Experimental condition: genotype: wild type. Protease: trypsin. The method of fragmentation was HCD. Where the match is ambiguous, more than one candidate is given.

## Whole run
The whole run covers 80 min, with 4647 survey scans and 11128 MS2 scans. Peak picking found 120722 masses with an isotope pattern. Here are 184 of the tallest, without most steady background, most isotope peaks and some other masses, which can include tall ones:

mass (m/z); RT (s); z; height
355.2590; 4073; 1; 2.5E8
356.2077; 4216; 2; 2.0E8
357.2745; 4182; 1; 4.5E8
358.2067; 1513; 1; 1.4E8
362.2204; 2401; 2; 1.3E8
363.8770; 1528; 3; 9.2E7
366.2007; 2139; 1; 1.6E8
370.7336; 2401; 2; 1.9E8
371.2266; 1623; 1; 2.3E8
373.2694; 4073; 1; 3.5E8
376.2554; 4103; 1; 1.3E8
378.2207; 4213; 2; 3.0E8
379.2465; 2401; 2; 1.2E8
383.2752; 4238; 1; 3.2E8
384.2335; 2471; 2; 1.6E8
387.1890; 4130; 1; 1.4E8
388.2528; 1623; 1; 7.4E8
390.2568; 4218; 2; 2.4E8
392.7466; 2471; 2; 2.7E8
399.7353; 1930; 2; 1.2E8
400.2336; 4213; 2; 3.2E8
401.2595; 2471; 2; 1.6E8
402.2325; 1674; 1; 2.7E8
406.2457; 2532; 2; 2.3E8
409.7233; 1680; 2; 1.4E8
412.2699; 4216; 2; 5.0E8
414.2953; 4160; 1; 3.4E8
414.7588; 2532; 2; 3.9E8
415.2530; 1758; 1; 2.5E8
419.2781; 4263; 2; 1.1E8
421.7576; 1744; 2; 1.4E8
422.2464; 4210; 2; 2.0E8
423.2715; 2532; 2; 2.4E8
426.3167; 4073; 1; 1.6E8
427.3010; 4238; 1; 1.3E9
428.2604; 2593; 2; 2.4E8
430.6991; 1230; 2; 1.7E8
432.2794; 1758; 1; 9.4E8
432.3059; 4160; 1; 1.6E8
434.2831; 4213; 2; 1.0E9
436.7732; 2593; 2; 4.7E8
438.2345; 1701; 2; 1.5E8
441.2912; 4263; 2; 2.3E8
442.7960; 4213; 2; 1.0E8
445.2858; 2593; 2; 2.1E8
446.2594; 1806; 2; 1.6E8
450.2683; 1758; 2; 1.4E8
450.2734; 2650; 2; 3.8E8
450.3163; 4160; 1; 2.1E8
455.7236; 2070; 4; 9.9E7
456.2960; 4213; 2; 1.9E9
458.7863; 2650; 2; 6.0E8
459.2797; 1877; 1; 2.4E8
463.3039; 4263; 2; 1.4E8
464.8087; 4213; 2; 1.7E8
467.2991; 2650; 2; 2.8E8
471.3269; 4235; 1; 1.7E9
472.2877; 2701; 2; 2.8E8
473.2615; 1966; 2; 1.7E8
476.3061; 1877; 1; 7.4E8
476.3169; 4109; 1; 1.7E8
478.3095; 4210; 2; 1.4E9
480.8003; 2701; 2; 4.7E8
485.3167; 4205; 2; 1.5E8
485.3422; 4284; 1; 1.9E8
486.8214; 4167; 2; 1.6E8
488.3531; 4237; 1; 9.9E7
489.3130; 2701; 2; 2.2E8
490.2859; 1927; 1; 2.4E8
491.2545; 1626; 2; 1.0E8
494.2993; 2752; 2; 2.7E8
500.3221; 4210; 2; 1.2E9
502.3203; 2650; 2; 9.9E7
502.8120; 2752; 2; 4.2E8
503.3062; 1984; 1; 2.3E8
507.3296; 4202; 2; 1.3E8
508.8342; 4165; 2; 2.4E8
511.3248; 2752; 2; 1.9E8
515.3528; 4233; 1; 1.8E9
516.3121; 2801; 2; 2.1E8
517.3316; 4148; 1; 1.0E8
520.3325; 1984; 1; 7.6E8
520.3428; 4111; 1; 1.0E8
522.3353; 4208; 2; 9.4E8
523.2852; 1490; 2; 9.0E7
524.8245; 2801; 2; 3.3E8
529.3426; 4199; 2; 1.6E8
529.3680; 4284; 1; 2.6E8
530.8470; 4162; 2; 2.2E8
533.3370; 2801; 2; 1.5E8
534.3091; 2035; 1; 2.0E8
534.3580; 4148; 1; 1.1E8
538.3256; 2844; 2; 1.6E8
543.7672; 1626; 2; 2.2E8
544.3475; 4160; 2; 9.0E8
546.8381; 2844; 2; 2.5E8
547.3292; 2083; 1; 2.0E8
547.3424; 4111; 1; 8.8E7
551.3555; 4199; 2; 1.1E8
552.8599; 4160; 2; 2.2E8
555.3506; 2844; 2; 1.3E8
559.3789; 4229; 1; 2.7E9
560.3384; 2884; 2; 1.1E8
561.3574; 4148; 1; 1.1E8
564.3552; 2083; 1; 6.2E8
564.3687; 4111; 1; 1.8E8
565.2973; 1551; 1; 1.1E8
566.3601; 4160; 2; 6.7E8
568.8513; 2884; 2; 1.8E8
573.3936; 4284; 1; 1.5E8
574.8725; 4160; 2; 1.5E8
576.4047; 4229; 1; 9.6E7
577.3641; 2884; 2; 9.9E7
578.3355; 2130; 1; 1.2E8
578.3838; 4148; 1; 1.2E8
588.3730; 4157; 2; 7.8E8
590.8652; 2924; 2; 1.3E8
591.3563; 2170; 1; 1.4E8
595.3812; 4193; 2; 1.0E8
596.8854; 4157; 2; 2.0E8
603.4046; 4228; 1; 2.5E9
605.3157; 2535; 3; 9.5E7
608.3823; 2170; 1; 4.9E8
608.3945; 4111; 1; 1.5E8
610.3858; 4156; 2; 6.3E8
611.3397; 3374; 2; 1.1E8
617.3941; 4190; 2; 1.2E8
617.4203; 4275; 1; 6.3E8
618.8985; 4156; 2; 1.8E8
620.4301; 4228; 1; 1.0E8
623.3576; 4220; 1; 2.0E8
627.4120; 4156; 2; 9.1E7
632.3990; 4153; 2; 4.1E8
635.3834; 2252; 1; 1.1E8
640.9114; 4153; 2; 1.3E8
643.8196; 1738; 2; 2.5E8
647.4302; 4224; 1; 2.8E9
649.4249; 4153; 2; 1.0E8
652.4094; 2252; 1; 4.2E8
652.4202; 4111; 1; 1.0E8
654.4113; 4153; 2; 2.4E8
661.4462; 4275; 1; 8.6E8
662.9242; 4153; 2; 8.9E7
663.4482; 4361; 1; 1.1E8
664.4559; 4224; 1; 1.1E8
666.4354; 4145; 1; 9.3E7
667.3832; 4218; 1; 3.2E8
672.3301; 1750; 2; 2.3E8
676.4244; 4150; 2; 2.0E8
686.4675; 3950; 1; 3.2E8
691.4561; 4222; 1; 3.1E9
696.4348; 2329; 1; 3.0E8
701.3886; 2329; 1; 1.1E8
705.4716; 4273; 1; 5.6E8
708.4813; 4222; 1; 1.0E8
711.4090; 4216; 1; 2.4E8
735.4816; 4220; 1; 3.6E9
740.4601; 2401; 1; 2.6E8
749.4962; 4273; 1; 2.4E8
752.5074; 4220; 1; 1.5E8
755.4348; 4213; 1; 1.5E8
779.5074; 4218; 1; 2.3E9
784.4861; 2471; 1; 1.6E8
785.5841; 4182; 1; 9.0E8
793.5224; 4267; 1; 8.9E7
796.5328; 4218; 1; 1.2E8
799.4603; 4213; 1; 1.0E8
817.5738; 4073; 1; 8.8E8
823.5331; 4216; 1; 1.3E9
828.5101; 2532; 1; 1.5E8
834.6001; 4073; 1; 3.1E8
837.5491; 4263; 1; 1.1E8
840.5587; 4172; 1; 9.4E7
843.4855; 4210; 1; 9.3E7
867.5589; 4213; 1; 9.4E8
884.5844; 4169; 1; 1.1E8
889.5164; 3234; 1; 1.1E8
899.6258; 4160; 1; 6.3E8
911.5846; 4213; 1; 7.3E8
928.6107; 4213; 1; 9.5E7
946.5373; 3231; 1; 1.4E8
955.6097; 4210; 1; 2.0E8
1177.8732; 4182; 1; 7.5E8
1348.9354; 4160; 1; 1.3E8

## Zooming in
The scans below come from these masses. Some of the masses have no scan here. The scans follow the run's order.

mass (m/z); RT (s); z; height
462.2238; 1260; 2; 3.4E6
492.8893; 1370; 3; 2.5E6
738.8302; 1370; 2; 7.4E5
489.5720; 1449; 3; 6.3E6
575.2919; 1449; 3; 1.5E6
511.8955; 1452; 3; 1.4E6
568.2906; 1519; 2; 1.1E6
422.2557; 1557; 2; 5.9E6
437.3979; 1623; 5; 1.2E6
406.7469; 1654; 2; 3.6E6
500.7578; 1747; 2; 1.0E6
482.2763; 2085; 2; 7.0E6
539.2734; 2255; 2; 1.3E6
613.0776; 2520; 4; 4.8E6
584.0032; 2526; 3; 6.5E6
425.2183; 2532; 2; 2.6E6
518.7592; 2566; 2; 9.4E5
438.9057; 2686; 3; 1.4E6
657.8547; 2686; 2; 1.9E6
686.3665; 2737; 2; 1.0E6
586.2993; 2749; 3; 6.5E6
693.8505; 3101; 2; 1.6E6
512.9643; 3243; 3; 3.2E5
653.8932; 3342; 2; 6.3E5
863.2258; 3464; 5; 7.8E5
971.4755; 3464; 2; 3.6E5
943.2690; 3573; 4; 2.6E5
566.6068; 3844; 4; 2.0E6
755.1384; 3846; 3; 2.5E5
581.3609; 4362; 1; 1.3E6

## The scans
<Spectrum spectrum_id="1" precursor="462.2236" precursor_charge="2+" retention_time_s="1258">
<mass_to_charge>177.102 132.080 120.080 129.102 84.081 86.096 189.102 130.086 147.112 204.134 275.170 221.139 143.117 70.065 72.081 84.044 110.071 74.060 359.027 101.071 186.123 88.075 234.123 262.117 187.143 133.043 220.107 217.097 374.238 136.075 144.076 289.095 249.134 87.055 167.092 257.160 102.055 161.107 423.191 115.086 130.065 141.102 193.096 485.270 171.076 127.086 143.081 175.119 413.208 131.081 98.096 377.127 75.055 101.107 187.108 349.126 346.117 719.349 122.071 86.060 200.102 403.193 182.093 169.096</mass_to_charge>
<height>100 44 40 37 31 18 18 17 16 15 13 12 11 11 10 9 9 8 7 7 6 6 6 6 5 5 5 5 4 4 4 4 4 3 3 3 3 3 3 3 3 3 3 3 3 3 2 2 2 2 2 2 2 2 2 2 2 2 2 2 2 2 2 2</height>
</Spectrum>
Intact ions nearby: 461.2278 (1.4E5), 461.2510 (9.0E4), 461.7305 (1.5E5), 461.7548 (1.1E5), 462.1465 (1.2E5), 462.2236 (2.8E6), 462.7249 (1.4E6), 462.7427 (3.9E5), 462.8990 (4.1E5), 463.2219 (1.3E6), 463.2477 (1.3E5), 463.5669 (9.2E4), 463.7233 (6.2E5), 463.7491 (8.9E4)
Ion assignments: 72.081 imm V, 84.044 imm Q-NH3, 84.081 imm K-NH3, 101.071 imm Q, 101.107 imm K, 120.080 imm F, 129.102 y1-H2O+, 130.086 y1-NH3+, 133.043 imm C(cam), 147.112 y1+, 177.102 a1+, 186.123 y2-H2O+, 187.108 y2-NH3+, 204.134 y2+, 234.123 a2+, 257.160 y3-H2O+, 262.117 b2+, 275.170 y3+, 289.095 int(C(cam)Q), 346.117 int(GC(cam)Q), 374.238 y4+, 485.270 y5-NH3+, 719.349 y7+
Assignment: (cam)-FGC(cam)QVAGK (90%)

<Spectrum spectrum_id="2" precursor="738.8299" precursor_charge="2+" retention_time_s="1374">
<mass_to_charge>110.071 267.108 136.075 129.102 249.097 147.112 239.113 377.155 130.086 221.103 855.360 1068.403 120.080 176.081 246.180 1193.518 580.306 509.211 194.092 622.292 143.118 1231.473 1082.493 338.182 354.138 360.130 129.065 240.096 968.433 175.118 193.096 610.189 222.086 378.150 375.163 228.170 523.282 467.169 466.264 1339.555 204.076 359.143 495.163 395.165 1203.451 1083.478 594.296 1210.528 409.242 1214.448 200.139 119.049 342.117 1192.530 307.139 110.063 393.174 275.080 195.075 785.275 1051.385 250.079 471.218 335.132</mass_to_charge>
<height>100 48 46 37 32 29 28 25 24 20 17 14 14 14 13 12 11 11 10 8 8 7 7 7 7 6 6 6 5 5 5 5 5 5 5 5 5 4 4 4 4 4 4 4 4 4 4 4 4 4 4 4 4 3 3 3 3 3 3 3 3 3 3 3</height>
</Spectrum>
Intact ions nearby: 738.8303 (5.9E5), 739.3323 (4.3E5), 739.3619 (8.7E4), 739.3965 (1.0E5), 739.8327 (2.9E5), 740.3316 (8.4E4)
Ion assignments: 110.071 imm H, 129.102 y1-H2O+, 130.086 y1-NH3+, 136.075 imm Y, 147.112 y1+, 228.170 y2-H2O+, 239.113 a2+, 246.180 y2+, 249.097 b2-H2O+, 267.108 b2+, 275.080 int(C(cam)GG), 335.132 int(GGGY), 377.155 b3-H2O+, 395.165 b3+, 409.242 y3+, 466.264 y4+, 471.218 int(QNID), 509.211 b4+, 523.282 y5+, 580.306 y6+, 594.296 a5+, 622.292 b5+, 855.360 y8+, 968.433 y9+, 1051.385 b10-NH3+, 1068.403 b10+, 1082.493 y10+, 1192.530 y11-H2O+, 1193.518 y11-NH3+, 1214.448 b11-NH3+, 1231.473 b11+
Assignment: HEQNIDC(cam)GGGYVK (99%)

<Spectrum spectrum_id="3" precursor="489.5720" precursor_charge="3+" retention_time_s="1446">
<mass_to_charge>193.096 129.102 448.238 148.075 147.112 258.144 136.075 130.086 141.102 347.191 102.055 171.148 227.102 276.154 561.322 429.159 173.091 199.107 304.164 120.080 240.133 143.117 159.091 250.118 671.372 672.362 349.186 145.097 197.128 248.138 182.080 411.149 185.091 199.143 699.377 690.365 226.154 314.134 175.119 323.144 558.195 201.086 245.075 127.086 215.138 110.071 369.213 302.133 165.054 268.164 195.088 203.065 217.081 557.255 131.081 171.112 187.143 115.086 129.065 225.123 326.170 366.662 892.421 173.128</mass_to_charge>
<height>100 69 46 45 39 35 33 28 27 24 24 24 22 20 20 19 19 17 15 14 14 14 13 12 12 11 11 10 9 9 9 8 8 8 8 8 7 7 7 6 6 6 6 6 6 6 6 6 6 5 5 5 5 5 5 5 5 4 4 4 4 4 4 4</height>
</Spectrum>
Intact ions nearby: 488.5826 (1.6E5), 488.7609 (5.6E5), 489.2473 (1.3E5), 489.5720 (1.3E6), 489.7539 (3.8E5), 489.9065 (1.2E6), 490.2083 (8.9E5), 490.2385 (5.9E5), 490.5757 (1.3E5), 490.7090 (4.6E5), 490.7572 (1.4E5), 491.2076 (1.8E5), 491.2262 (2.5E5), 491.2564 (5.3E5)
Ion assignments: 102.055 imm E, 129.102 y1-H2O+, 130.086 y1-NH3+, 136.075 imm Y, 145.097 int(TA-CO), 147.112 y1+, 173.091 int(TA), 187.143 int(LT-CO), 193.096 a1+, 197.128 int(LT-H2O), 199.107 int(PE-CO), 201.086 int(AE), 203.065 int(SD), 215.138 int(LT), 217.081 int(ES), 226.154 int(KP), 227.102 int(PE), 245.075 int(DE), 258.144 y2-H2O+, 276.154 y2+, 302.133 int(TAE), 314.134 int(PES), 323.144 b5-NH3++, 347.191 y3+, 349.186 b2+, 429.159 int(PESD), 448.238 y4+, 561.322 y5+, 690.365 y6+, 892.421 y8+
Assignment: (cam)-YKPESDELTAEK (75%)

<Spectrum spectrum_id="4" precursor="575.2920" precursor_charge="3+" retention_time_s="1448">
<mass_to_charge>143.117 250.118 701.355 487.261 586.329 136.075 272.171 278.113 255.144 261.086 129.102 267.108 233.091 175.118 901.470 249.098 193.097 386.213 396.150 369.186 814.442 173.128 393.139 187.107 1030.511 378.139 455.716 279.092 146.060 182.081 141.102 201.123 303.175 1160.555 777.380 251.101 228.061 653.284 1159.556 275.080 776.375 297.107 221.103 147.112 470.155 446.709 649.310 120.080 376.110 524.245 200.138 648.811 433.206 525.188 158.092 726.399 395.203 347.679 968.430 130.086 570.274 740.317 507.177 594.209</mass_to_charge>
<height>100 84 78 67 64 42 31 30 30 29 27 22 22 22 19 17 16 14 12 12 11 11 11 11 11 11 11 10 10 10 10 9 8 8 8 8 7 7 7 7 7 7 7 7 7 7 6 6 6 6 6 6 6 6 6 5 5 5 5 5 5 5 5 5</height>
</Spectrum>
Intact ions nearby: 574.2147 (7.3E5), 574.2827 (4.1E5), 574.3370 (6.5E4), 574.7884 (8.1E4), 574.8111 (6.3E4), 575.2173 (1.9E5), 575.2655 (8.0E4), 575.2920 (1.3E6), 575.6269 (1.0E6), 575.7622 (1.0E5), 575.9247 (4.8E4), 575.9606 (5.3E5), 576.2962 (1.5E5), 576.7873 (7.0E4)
Ion assignments: 141.102 b2-H2O++, 143.117 a1+, 158.092 y1-NH3+, 173.128 int(SL-CO), 175.118 y1+, 201.123 int(SL), 249.098 int(EH-H2O), 255.144 y2-NH3+, 267.108 int(EH), 272.171 y2+, 347.679 b5++, 369.186 y3-NH3+, 378.139 int(EHE-H2O), 386.213 y3+, 395.203 int(KEH), 396.150 int(EHE), 446.709 b7-H2O++, 455.716 b7++, 487.261 y4+, 524.245 int(KEHE), 586.329 y5+, 648.811 y11++, 649.310 y11++ isotope, 701.355 y6+, 777.380 y13++, 814.442 y7+, 901.470 y8+, 1030.511 y9+, 1159.556 y10+, 1160.555 y10+ isotope
Assignment: (cam)-IKEHEESLDVTNPR (85%)

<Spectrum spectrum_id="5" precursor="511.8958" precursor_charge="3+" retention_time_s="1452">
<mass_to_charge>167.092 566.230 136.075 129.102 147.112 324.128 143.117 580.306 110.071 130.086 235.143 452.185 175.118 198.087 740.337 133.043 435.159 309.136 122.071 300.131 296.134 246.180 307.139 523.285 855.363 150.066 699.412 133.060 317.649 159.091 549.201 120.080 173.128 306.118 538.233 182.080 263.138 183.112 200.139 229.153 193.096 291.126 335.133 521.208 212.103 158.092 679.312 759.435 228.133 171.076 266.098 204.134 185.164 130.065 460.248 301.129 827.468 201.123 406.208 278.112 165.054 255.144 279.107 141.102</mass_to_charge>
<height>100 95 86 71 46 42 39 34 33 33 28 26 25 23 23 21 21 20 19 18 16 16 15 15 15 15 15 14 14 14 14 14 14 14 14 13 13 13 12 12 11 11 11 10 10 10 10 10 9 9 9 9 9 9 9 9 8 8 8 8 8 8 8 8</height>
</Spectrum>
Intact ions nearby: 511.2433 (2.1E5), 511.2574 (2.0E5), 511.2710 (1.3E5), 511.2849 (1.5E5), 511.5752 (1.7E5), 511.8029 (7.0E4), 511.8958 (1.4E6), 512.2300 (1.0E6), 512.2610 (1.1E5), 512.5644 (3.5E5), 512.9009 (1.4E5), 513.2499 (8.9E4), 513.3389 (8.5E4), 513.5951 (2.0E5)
Compared with scan 2, this peptide measures about 57.02 Da heavier. The peaks in common include that scan's y1+, y2+, y5+, y6+ and y8+. Moved by the same mass: scan 2's b2+ to 324.128, b3+ to 452.185, b4+ to 566.230, b5+ to 679.312.
Ion assignments: 110.071 imm H, 129.102 y1-H2O+, 130.086 y1-NH3+, 133.043 imm C(cam), 136.075 imm Y, 147.112 y1+, 167.092 a1+, 200.139 int(NI-CO), 228.133 int(NI), 229.153 y2-NH3+, 235.143 int(YV-CO), 246.180 y2+, 263.138 int(YV), 278.112 int(GGY), 296.134 a2+, 306.118 b2-H2O+, 324.128 b2+, 335.133 int(GGGY), 435.159 b3-NH3+, 452.185 b3+, 523.285 y5+, 538.233 a4+, 549.201 b4-NH3+, 566.230 b4+, 580.306 y6+, 679.312 b5+, 740.337 y7+, 855.363 y8+
Assignment: (cam)-HEQNIDC(cam)GGGYVK (70%)

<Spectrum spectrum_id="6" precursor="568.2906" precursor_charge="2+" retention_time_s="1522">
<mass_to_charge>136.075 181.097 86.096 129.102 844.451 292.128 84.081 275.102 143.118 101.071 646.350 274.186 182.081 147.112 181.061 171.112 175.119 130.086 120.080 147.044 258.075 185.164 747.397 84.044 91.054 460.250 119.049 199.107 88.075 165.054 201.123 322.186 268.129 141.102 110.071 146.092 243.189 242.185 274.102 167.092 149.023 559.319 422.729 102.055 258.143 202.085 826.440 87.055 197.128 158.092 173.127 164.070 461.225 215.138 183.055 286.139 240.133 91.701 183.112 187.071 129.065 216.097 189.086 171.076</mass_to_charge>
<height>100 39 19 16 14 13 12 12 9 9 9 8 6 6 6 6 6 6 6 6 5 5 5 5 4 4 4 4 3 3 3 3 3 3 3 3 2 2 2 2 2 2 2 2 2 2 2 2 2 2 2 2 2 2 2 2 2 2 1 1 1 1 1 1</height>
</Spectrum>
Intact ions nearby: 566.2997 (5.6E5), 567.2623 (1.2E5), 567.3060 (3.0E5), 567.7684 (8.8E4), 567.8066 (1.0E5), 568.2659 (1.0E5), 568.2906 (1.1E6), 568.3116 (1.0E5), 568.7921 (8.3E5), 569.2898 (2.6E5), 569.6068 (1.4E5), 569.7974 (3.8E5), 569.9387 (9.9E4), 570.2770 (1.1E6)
Ion assignments: 84.044 imm E-H2O, 101.071 imm Q, 102.055 imm E, 136.075 imm Y, 158.092 y1-NH3+, 171.076 int(TS-H2O), 171.112 int(PT-CO), 175.119 y1+, 181.097 int(PT-H2O), 187.071 int(GE), 189.086 int(TS), 199.107 int(PT), 268.129 int(PTS-H2O), 274.186 y2+, 275.102 b2-NH3+, 286.139 int(PTS), 292.128 b2+, 422.729 y8++, 460.250 y4+, 559.319 y5+, 646.350 y6+, 747.397 y7+, 826.440 y8-H2O+, 844.451 y8+
Assignment: YQPTSVGEVR (99%)

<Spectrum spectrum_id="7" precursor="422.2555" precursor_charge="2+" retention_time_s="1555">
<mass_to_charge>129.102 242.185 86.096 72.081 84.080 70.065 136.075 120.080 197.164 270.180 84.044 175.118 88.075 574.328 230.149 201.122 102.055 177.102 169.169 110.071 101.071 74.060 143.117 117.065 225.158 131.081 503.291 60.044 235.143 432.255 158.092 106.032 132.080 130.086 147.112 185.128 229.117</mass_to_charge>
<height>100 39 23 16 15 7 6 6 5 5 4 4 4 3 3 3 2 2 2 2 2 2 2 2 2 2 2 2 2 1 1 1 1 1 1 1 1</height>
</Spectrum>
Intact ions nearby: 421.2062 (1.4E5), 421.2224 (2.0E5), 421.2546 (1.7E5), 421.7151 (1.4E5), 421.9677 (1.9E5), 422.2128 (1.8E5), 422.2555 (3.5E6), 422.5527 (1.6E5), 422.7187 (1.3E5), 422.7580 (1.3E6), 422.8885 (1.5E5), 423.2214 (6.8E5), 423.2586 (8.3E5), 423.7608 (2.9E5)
Ion assignments: 60.044 imm S, 72.081 imm V, 86.096 imm L/I, 129.102 a1+, 158.092 y1-NH3+, 175.118 y1+, 185.128 int(LA), 201.122 int(SL), 242.185 a2+, 270.180 b2+, 432.255 y4+, 503.291 y5+, 574.328 y6+
Assignment: (cam)-VLAAGSLR (55%)

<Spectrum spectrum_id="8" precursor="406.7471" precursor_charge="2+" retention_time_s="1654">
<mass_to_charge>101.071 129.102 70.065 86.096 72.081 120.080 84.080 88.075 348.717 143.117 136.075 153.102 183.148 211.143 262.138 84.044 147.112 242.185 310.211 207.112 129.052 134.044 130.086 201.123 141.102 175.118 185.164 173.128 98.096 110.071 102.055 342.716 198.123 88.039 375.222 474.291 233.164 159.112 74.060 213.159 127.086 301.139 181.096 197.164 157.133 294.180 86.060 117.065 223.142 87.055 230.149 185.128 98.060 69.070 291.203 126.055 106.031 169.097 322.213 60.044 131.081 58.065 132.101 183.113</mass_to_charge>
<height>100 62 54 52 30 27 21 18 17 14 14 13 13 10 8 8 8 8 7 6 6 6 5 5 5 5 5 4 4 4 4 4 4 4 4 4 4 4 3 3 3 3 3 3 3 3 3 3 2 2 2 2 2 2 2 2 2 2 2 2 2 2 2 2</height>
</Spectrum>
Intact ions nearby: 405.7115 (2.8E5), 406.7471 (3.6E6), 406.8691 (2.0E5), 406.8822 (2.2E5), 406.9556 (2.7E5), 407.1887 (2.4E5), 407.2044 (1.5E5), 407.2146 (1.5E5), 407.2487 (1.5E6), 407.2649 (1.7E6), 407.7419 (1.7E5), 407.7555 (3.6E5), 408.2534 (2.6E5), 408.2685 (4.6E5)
Ion assignments: 70.065 imm P, 72.081 imm V, 84.080 imm K-NH3, 86.096 imm L/I, 88.039 imm D, 101.071 a1+, 134.044 y1+, 183.148 int(PL-CO), 185.164 int(LV-CO), 198.123 a2+, 211.143 int(PL), 213.159 int(LV), 242.185 int(LK), 262.138 y2+, 310.211 int(PLV), 342.716 y6++, 375.222 y3+, 474.291 y4+
Assignment: (cam)-APLVLKD (35%); else QLPVLDK (30%)
More than one sequence is compatible with the scan.

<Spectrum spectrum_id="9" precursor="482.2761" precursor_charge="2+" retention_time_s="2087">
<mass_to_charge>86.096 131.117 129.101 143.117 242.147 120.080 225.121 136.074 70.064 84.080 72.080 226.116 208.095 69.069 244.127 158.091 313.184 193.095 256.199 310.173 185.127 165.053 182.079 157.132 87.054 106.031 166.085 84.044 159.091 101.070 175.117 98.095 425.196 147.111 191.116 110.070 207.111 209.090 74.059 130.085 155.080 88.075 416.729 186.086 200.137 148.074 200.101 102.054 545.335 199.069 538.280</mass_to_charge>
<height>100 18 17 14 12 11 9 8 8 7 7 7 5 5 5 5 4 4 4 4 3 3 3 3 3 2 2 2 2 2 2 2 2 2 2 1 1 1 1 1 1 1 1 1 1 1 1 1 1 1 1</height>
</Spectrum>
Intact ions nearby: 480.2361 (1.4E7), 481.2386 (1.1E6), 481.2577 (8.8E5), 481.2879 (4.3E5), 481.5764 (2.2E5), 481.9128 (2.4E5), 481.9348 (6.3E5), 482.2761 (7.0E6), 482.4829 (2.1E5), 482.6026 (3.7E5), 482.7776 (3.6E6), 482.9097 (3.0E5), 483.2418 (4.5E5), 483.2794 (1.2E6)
Ion assignments: 84.044 imm Q-NH3, 84.080 imm K-NH3, 86.096 imm L/I, 101.070 imm Q, 136.074 imm Y, 157.132 int(AL-CO), 182.079 y1+, 185.127 int(AL), 200.101 int(QA), 225.121 b2-NH3+, 242.147 b2+, 244.127 int(DK), 310.173 y2+, 313.184 b3+, 416.729 y7-H2O++, 425.196 y3+, 538.280 y4+
Assignment: IQALLDKY (80%)

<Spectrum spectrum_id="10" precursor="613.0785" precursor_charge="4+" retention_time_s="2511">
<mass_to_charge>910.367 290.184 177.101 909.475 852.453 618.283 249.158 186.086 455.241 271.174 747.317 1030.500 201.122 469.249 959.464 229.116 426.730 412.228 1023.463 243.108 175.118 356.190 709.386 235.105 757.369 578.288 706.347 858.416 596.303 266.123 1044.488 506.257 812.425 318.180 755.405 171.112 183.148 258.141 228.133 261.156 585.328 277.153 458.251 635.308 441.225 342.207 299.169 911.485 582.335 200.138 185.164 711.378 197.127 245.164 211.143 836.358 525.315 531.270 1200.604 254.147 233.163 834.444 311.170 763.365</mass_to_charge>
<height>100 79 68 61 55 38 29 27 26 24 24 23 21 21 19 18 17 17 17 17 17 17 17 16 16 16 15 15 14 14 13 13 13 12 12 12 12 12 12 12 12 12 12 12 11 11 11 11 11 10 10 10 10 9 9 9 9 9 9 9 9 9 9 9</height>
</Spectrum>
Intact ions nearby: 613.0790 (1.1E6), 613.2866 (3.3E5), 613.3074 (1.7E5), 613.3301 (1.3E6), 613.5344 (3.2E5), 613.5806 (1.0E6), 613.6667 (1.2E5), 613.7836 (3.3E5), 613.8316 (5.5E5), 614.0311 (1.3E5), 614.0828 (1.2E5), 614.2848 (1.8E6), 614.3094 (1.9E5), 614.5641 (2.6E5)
Ion assignments: 186.086 b2+, 243.108 b3+, 258.141 y2-NH3+, 356.190 b4+, 412.228 y3+, 426.730 y7++, 525.315 y4+, 755.405 y6+, 834.444 y7-H2O+, 852.453 y7+, 1044.488 b11+
Assignment: (cam)-AGGLATTGDKDILDIVPTEIHQK (35%)

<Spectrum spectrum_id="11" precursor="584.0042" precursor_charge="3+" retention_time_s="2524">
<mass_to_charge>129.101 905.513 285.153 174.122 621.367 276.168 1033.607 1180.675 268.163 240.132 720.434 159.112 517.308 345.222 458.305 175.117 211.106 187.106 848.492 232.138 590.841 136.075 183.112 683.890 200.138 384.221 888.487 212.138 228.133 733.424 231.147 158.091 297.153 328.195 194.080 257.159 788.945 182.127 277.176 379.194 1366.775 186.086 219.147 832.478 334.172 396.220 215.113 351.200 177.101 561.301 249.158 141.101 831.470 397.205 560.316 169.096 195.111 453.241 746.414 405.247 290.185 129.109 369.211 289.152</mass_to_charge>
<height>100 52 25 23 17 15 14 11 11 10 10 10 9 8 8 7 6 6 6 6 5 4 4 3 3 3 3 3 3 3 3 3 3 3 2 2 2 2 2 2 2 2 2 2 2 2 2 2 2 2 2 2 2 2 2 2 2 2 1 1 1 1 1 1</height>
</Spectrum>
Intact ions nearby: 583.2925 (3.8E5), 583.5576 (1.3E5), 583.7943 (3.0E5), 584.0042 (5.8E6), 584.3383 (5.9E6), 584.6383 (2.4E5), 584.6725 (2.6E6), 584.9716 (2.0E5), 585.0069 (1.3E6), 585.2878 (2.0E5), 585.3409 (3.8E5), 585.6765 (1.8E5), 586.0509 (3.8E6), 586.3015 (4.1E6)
Ion assignments: 129.101 a1+, 136.075 imm Y, 158.091 y1-NH3+, 159.112 int(VS-CO), 169.096 int(VS-H2O), 175.117 y1+, 186.086 int(GQ), 187.106 int(VS), 200.138 int(QV-CO), 215.113 y2-NH3+, 228.133 int(QV), 232.138 y2+, 257.159 a2+, 276.168 int(FK), 285.153 b2+, 328.195 y3-NH3+, 334.172 int(SVF), 345.222 y3+, 384.221 b3+, 453.241 b4-H2O+, 458.305 y4+, 517.308 y9++, 590.841 y10++, 621.367 y5+, 683.890 y12++, 720.434 y6+, 733.424 y13++, 788.945 y14-NH3++, 831.470 y7-NH3+, 848.492 y7+, 888.487 y8-NH3+, 905.513 y8+, 1033.607 y9+, 1180.675 y10+, 1366.775 y12+
Assignment: (cam)-VQVSVFKGQVYILGR (70%)

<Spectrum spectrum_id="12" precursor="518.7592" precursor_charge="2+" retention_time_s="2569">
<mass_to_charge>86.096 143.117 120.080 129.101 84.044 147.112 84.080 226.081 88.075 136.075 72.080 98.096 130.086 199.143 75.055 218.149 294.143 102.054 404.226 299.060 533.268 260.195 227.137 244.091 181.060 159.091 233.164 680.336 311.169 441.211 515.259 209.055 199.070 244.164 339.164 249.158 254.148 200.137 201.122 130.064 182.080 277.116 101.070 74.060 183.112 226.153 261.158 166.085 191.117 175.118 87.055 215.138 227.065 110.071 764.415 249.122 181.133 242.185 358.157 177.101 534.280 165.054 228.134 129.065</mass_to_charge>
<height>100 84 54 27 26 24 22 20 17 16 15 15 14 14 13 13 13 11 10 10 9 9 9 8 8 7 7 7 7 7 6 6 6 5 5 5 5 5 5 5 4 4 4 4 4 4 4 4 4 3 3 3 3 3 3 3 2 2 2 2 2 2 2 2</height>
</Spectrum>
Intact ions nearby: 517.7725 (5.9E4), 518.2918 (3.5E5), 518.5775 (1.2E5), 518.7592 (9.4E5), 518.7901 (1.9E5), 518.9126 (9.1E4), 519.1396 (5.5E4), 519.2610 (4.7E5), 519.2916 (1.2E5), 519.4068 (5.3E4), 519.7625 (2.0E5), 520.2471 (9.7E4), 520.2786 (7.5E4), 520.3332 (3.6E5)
Ion assignments: 84.044 imm E-H2O, 84.080 imm K-NH3, 86.096 imm L/I, 87.055 imm N, 102.054 a1+, 120.080 imm F, 129.101 y1-H2O+, 130.086 y1-NH3+, 147.112 y1+, 159.091 imm W, 200.137 y2-H2O+, 201.122 y2-NH3+, 218.149 y2+, 226.081 b2-H2O+, 227.065 b2-NH3+, 228.134 int(NL), 233.164 int(LF-CO), 244.091 b2+, 249.122 int(FE-CO), 261.158 int(LF), 277.116 int(FE), 339.164 b3-H2O+, 404.226 y3+, 515.259 y4-H2O+, 533.268 y4+, 680.336 y5+
Assignment: ENLFEWAK (99%)

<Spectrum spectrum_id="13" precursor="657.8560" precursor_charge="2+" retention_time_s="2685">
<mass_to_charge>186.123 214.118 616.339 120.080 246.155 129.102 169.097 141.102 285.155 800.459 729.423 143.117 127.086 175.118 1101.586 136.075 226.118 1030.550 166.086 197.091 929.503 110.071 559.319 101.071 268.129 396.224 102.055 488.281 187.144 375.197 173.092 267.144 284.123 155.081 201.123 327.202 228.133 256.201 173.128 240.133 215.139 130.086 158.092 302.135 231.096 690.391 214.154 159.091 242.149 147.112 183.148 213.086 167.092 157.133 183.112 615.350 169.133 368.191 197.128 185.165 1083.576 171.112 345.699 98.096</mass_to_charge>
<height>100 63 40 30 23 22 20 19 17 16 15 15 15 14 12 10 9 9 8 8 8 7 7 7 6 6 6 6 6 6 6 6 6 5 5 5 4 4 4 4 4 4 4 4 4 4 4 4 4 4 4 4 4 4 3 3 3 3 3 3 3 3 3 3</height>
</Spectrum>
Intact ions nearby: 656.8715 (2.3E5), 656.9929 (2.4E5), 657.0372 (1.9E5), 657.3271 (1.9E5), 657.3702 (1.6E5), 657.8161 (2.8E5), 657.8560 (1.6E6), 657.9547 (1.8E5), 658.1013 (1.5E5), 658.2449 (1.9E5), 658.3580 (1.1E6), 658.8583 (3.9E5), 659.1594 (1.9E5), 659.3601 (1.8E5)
Ion assignments: 102.055 imm E, 143.117 int(VA-CO), 155.081 int(AT-H2O), 158.092 y1-NH3+, 171.112 int(VA), 173.092 int(AT), 175.118 y1+, 186.123 a2+, 197.091 b2-NH3+, 213.086 int(TE-H2O), 214.118 b2+, 231.096 int(TE), 242.149 int(ALG), 246.155 y2+, 267.144 b3-H2O+, 268.129 b3-NH3+, 284.123 int(ATE-H2O), 285.155 b3+, 302.135 int(ATE), 368.191 b4-H2O+, 375.197 y3+, 488.281 y4+, 559.319 y5+, 616.339 y6+, 729.423 y7+, 800.459 y8+, 929.503 y9+, 1030.550 y10+, 1083.576 y11-H2O+, 1101.586 y11+
Assignment: NVATEALGALEAR (99%)

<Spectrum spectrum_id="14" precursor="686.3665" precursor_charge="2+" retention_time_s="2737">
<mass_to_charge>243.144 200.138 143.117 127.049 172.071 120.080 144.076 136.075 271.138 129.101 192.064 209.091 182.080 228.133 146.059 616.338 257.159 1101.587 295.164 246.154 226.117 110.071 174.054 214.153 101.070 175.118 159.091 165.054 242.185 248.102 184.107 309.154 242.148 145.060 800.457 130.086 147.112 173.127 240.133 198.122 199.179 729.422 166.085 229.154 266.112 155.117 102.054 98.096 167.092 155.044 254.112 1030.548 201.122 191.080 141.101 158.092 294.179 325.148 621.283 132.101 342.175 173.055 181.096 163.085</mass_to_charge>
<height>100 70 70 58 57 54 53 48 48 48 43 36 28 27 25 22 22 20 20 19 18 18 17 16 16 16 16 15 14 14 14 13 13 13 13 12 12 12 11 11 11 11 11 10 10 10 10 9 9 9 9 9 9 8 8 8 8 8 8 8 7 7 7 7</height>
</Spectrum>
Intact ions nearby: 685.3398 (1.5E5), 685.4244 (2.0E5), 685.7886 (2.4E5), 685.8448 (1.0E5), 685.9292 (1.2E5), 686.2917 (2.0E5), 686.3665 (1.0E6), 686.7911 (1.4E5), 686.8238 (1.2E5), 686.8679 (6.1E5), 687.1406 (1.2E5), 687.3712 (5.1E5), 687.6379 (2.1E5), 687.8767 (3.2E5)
Against scan 13, the neutral mass is about 57.02 Da heavier. Recurring here: that scan's y1+, y2+, y6+, y7+, y8+, y10+ and y11+. Moved by the same mass: that scan's b2+ to 271.138, b3+ to 342.175.
Ion assignments: 102.054 imm E, 144.076 a1+, 158.092 y1-NH3+, 172.071 b1+, 175.118 y1+, 242.148 int(ALG), 243.144 a2+, 246.154 y2+, 254.112 b2-NH3+, 271.138 b2+, 325.148 b3-NH3+, 342.175 b3+, 616.338 y6+, 729.422 y7+, 800.457 y8+, 1030.548 y10+, 1101.587 y11+
Assignment: (cam)-NVATEALGALEAR (75%)

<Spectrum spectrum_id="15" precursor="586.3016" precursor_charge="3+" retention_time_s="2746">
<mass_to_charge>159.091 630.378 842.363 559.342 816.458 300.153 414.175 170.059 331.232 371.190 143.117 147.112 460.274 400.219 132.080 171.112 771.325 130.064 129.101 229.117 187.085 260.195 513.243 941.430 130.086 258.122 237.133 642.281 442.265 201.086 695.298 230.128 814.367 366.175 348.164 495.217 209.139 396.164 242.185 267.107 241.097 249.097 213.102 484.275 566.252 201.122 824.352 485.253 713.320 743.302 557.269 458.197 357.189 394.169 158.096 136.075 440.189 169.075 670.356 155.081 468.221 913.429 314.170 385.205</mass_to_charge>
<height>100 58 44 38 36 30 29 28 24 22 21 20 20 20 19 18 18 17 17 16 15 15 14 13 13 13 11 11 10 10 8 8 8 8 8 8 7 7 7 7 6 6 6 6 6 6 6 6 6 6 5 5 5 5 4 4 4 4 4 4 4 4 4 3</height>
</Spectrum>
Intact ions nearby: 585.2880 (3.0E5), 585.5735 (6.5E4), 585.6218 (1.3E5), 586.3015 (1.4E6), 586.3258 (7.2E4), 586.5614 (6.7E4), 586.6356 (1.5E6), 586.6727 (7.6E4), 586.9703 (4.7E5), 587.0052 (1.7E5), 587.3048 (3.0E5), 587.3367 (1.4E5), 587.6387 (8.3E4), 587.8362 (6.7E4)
Ion assignments: 129.101 y1-H2O+, 130.086 y1-NH3+, 143.117 int(AV-CO), 147.112 y1+, 159.091 imm W, 171.112 int(AV), 201.086 int(EA), 201.122 int(VE-CO), 209.139 int(HV-CO), 229.117 int(VE), 230.128 int(WA-CO), 237.133 int(HV), 242.185 y2-H2O+, 249.097 int(EH-H2O), 258.122 int(WA), 260.195 y2+, 267.107 int(EH), 300.153 int(EAV), 314.170 int(EAL), 331.232 y3+, 348.164 int(EHV-H2O), 357.189 int(AVW), 366.175 int(EHV), 371.190 int(AVEA), 396.164 b3-H2O+, 400.219 y7-NH3++, 414.175 b3+, 442.265 y4-H2O+, 460.274 y4+, 495.217 int(EHVE), 513.243 b4+, 559.342 y5+, 630.378 y6+, 642.281 b5+, 771.325 b6+, 814.367 a7+, 816.458 y7+, 824.352 b7-H2O+, 842.363 b7+, 941.430 b8+
Assignment: FEHVEEAVWAVEALK (99%)

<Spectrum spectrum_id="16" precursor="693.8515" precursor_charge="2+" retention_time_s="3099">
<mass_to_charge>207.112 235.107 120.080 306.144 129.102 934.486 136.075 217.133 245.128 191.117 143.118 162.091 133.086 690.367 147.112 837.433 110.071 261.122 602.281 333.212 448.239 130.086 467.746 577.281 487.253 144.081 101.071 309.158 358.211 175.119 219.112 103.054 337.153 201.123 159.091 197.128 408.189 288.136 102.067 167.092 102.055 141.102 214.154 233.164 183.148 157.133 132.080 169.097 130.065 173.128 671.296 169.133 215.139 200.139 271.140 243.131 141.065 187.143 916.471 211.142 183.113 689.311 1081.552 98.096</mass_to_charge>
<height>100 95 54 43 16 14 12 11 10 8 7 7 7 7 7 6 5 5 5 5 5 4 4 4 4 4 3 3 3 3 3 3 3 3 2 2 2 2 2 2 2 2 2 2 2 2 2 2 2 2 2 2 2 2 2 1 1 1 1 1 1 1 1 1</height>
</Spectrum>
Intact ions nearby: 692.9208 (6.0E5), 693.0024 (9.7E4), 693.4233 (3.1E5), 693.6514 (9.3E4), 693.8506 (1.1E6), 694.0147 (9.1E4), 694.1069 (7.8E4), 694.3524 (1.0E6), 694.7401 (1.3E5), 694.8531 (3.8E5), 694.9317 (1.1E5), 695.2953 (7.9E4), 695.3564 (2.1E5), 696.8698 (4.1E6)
Ion assignments: 102.055 imm E, 120.080 imm F, 129.102 y1-H2O+, 130.086 y1-NH3+, 147.112 y1+, 191.117 int(FA-CO), 207.112 a2+, 215.139 int(LE-CO), 217.133 int(FP-CO), 219.112 int(FA), 235.107 b2+, 243.131 int(LE), 245.128 int(FP), 288.136 b3-H2O+, 306.144 b3+, 333.212 y3+, 358.211 int(PFL), 448.239 y4+, 467.746 y8++, 487.253 int(PFLE), 577.281 y5+, 602.281 int(PFLED), 689.311 int(PFLEDS), 690.367 y6+, 837.433 y7+, 916.471 y8-H2O+, 934.486 y8+, 1081.552 y9+
Assignment: SFAFPFLEDSVK (99%)

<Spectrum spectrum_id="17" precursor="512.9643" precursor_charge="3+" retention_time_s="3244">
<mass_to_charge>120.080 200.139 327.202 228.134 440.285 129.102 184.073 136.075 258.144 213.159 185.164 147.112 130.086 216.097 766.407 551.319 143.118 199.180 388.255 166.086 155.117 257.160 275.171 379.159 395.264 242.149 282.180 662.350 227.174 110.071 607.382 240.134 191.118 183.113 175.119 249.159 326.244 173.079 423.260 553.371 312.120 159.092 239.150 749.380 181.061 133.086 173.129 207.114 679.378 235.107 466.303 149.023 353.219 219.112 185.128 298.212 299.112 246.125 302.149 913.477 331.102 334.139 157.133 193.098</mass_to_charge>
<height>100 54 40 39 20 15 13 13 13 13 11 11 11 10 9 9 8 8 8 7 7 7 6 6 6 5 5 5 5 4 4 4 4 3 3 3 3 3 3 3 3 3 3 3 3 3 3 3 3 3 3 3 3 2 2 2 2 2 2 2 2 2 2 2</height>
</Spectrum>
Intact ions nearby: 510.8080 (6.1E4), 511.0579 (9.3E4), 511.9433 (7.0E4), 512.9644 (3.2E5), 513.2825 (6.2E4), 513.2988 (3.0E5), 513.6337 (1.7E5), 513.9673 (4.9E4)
Ion assignments: 120.080 imm F, 129.102 y1-H2O+, 130.086 y1-NH3+, 136.075 imm Y, 147.112 y1+, 157.133 int(IA-CO), 185.128 int(IA), 185.164 int(LV-CO), 191.118 int(AF-CO), 199.180 int(LI-CO), 200.139 a2+, 207.114 int(FS-CO), 213.159 int(LV), 216.097 int(SQ), 219.112 int(AF), 227.174 int(LI), 228.134 b2+, 235.107 int(FS), 242.149 int(LQ), 257.160 y2-H2O+, 258.144 y2-NH3+, 275.171 y2+, 298.212 int(LIA), 326.244 int(LVL), 327.202 b3+, 379.159 int(SQY), 388.255 y3+, 440.285 b4+, 551.319 y4+, 553.371 b5+, 662.350 y5-NH3+, 679.378 y5+, 749.380 y6-NH3+, 766.407 y6+, 913.477 y7+
Assignment: (cam)-GLVLIAFSQYLQK (75%)

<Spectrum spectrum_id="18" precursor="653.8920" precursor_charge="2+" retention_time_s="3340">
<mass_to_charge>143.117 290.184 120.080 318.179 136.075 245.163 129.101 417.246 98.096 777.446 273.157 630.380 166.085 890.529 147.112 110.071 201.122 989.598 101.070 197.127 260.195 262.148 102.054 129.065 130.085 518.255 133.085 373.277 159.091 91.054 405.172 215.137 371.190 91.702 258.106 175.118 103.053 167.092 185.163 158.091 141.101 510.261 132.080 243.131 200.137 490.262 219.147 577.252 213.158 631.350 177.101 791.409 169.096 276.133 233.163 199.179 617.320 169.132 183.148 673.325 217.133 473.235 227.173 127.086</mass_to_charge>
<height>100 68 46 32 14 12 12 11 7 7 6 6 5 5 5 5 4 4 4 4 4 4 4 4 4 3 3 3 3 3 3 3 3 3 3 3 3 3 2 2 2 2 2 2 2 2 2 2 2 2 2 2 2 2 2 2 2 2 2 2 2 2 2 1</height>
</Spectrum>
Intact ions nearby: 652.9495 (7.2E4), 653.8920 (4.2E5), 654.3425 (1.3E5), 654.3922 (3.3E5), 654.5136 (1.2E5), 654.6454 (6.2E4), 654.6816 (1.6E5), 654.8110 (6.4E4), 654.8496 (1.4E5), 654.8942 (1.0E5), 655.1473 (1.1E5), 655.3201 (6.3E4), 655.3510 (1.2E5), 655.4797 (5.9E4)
Ion assignments: 101.070 int(GA-CO), 102.054 imm E, 120.080 imm F, 129.065 int(GA), 129.101 y1-H2O+, 130.085 y1-NH3+, 143.117 a1+, 147.112 y1+, 185.163 int(VL-CO), 199.179 int(IL-CO), 213.158 int(VL), 215.137 int(EI-CO), 227.173 int(IL), 243.131 int(EI), 258.106 int(GAE), 260.195 y2+, 276.133 int(FGA), 290.184 a2+, 318.179 b2+, 371.190 int(GAEI), 373.277 y3+, 405.172 int(FGAE), 417.246 b3+, 630.380 y6+, 777.446 y7+, 890.529 y8+, 989.598 y9+
Assignment: (cam)-LFVLFGAEILK (70%)

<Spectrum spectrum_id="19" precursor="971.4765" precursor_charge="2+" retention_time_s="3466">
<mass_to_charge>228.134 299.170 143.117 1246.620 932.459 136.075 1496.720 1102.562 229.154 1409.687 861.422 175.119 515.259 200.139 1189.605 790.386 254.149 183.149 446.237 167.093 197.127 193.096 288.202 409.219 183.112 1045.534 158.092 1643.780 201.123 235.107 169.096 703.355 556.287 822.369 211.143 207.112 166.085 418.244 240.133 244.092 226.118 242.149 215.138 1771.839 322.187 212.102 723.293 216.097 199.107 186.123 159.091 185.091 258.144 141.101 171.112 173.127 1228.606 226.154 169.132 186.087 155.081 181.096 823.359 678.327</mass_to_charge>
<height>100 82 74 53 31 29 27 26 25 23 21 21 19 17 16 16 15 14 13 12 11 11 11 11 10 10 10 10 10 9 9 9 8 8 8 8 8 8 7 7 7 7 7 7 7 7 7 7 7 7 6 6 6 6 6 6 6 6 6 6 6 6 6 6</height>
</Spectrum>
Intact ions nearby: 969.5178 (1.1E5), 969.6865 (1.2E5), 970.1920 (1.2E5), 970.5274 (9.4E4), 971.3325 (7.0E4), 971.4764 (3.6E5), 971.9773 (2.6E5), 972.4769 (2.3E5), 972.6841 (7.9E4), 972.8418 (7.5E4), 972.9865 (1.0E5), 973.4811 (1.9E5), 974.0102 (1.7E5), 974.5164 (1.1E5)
Ion assignments: 136.075 imm Y, 143.117 a1+, 158.092 y1-NH3+, 171.112 b1+, 175.119 y1+, 200.139 a2+, 207.112 int(FS-CO), 228.134 b2+, 235.107 int(FS), 240.133 int(SGL-H2O), 242.149 int(GLA), 258.144 int(SGL), 299.170 b3+, 322.187 y2+, 409.219 y3+, 418.244 a4+, 446.237 b4+, 515.259 b5-H2O+, 556.287 y4+, 678.327 b6-H2O+, 703.355 y5+, 790.386 y6+, 822.369 b8-H2O+, 861.422 y7+, 932.459 y8+, 1045.534 y9+, 1102.562 y10+, 1189.605 y11+, 1228.606 y12-H2O+, 1246.620 y12+, 1409.687 y13+, 1496.720 y14+, 1643.780 y15+, 1771.839 y17+
Assignment: (cam)-IGAFSYGSGLAASFFSFR (90%)

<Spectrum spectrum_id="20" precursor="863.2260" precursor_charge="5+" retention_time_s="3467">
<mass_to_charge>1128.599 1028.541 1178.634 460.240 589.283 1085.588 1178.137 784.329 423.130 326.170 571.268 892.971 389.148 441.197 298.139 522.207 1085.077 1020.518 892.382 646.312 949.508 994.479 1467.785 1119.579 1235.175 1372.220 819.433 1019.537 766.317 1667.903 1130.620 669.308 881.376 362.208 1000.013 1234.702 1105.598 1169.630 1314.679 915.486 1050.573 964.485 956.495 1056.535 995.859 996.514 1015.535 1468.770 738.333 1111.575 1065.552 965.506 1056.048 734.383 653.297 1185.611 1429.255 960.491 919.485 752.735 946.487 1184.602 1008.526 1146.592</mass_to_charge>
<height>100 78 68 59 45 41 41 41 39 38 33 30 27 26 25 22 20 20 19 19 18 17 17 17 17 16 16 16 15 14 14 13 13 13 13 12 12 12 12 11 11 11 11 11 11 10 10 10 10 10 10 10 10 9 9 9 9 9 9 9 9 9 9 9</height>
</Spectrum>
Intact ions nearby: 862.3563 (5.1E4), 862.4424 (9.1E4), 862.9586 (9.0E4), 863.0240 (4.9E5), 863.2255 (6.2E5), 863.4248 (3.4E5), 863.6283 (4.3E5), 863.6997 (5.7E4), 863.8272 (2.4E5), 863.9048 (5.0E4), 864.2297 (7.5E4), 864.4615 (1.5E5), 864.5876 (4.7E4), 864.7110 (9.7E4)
Ion assignments: 362.208 b3+, 460.240 y4+, 571.268 y5-H2O+, 589.283 y5+, 669.308 b5+, 766.317 b6-H2O+, 784.329 b6+, 881.376 b7+, 994.479 b8+
Assignment: YVVC(cam)FDPLDGSSNIDC(cam)LASIGTIFAIYRKTTEDEPSEK selected as M+1 (50%); else YVVC(cam)FDPLDGSSN(deam)IDC(cam)LASIGTIFAIYRKTTEDEPSEK (5%)
Either deamidation, or the instrument picked a heavier isotope.

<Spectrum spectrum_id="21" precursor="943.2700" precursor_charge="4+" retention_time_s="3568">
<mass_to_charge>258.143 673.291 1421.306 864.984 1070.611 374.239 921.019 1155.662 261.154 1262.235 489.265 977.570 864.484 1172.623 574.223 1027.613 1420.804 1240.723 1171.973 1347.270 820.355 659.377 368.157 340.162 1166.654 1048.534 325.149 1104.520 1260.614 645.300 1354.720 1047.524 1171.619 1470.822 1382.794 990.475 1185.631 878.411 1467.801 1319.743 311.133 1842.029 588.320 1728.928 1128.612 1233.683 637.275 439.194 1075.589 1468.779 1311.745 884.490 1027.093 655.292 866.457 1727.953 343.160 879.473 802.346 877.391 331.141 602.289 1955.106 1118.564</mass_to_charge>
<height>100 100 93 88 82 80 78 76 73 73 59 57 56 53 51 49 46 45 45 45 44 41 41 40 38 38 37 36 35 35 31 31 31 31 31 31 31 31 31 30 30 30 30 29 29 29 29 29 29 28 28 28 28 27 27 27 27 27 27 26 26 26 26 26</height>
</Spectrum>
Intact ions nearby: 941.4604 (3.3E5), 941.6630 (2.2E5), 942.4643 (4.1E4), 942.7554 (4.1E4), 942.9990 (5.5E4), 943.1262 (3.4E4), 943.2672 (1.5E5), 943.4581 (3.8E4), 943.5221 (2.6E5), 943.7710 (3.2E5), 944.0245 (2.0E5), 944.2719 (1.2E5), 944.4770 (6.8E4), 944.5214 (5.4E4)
Ion assignments: nothing assigned
Assignment: not identified

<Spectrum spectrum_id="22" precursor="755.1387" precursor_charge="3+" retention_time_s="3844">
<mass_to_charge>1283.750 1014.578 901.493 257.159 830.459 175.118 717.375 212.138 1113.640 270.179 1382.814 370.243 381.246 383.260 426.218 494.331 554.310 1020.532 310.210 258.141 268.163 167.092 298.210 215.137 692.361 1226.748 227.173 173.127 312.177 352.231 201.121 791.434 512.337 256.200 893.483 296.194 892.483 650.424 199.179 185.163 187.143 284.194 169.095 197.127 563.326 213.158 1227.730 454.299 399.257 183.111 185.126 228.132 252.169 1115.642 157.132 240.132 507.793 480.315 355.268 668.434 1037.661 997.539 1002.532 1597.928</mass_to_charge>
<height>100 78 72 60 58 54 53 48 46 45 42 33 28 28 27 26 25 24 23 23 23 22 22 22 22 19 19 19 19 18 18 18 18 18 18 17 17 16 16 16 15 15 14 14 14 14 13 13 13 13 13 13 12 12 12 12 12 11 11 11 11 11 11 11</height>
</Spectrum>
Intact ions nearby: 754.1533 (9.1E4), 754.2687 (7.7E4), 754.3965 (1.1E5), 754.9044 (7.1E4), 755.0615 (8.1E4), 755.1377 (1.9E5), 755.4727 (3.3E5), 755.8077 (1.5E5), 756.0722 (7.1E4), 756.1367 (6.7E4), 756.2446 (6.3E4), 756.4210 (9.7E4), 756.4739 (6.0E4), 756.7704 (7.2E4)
Ion assignments: 157.132 int(LA-CO), 175.118 y1+, 185.126 int(LA), 185.163 int(LV-CO), 187.143 int(LT-CO), 197.127 int(LT-H2O), 199.179 int(LL-CO), 213.158 int(LV), 215.137 int(LT), 227.173 int(LL), 240.132 b2-NH3+, 257.159 b2+, 270.179 int(LVG), 284.194 int(VLA), 298.210 int(LLA), 312.177 y2+, 352.231 b3-H2O+, 355.268 int(KLL), 370.243 b3+, 383.260 int(LVGL), 399.257 int(LALT), 426.218 y3+, 507.793 y8++, 554.310 y4+, 650.424 b6-NH3+, 717.375 y5+, 830.459 y6+, 901.493 y7+, 1014.578 y8+, 1037.661 b10+, 1113.640 y9+, 1283.750 y11+, 1382.814 y12+
Assignment: (cam)-AKLLALTLVGLVLALYKNHR (75%)

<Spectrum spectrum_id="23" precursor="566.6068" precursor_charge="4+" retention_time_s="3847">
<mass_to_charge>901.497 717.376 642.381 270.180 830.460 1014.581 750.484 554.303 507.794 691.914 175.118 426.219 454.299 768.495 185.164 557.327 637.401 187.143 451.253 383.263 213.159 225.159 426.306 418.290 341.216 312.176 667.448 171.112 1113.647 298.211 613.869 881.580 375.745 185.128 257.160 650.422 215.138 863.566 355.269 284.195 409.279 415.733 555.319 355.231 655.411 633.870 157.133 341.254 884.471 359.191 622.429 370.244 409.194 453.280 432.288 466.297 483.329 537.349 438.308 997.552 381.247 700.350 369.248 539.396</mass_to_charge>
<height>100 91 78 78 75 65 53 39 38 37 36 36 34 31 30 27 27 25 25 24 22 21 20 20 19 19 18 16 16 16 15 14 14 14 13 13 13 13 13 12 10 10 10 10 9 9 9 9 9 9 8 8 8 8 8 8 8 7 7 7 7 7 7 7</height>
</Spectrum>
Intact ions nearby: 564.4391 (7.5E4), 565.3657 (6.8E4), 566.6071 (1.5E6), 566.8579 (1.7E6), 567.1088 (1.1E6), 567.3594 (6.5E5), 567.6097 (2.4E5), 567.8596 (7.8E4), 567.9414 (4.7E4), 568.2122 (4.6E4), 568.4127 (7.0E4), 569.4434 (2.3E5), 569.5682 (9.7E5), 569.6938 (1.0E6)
Ion assignments: 157.133 int(LA-CO), 171.112 int(GL), 175.118 y1+, 185.128 int(LA), 185.164 int(LV-CO), 187.143 int(LT-CO), 213.159 int(LV), 215.138 int(LT), 257.160 b2+, 270.180 int(LVG), 284.195 int(VLA), 298.211 int(LLA), 312.176 y2+, 355.269 int(KLL), 359.191 y5++, 369.248 int(VGLV), 370.244 b3+, 375.745 b7-H2O++, 383.263 int(LVGL), 409.194 y3-NH3+, 415.733 y6++, 426.219 y3+, 426.306 int(KLLA), 432.288 b8-H2O++, 451.253 y7++, 466.297 b4-NH3+, 483.329 b4+, 507.794 y8++, 557.327 y9++, 613.869 y10++, 633.870 y11-NH3++, 642.381 y11++, 650.422 b6-NH3+, 667.448 b6+, 691.914 y12++, 700.350 y5-NH3+, 717.376 y5+, 750.484 b7-H2O+, 768.495 b7+, 830.460 y6+, 863.566 b8-H2O+, 881.580 b8+, 884.471 y7-NH3+, 901.497 y7+, 997.552 y8-NH3+, 1014.581 y8+, 1113.647 y9+
Assignment: (cam)-AKLLALTLVGLVLALYKNHR (70%)

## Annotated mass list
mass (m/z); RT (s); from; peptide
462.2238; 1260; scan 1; (cam)-FGC(cam)QVAGK
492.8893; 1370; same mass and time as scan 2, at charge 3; HEQNIDC(cam)GGGYVK
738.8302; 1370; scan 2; HEQNIDC(cam)GGGYVK
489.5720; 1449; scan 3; (cam)-YKPESDELTAEK (uncertain)
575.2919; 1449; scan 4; (cam)-IKEHEESLDVTNPR
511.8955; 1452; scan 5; (cam)-HEQNIDC(cam)GGGYVK (uncertain)
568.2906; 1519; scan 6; YQPTSVGEVR
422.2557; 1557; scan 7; (cam)-VLAAGSLR (uncertain)
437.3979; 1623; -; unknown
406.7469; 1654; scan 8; (cam)-APLVLKD (only a guess)
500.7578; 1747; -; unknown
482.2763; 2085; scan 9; IQALLDKY (uncertain)
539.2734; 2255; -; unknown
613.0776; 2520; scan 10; (cam)-AGGLATTGDKDILDIVPTEIHQK (only a guess)
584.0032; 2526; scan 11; (cam)-VQVSVFKGQVYILGR (uncertain)
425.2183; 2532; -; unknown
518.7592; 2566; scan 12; ENLFEWAK
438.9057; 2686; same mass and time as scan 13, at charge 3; NVATEALGALEAR
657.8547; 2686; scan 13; NVATEALGALEAR
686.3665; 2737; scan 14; (cam)-NVATEALGALEAR (uncertain)
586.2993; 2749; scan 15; FEHVEEAVWAVEALK
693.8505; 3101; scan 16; SFAFPFLEDSVK
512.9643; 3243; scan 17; (cam)-GLVLIAFSQYLQK (uncertain)
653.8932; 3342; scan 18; (cam)-LFVLFGAEILK (uncertain)
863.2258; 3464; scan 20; YVVC(cam)FDPLDGSSNIDC(cam)LASIGTIFAIYRKTTEDEPSEK selected as M+1 (uncertain)
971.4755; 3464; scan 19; (cam)-IGAFSYGSGLAASFFSFR
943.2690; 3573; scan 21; unknown
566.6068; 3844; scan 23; (cam)-AKLLALTLVGLVLALYKNHR (uncertain)
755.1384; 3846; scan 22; (cam)-AKLLALTLVGLVLALYKNHR (uncertain)
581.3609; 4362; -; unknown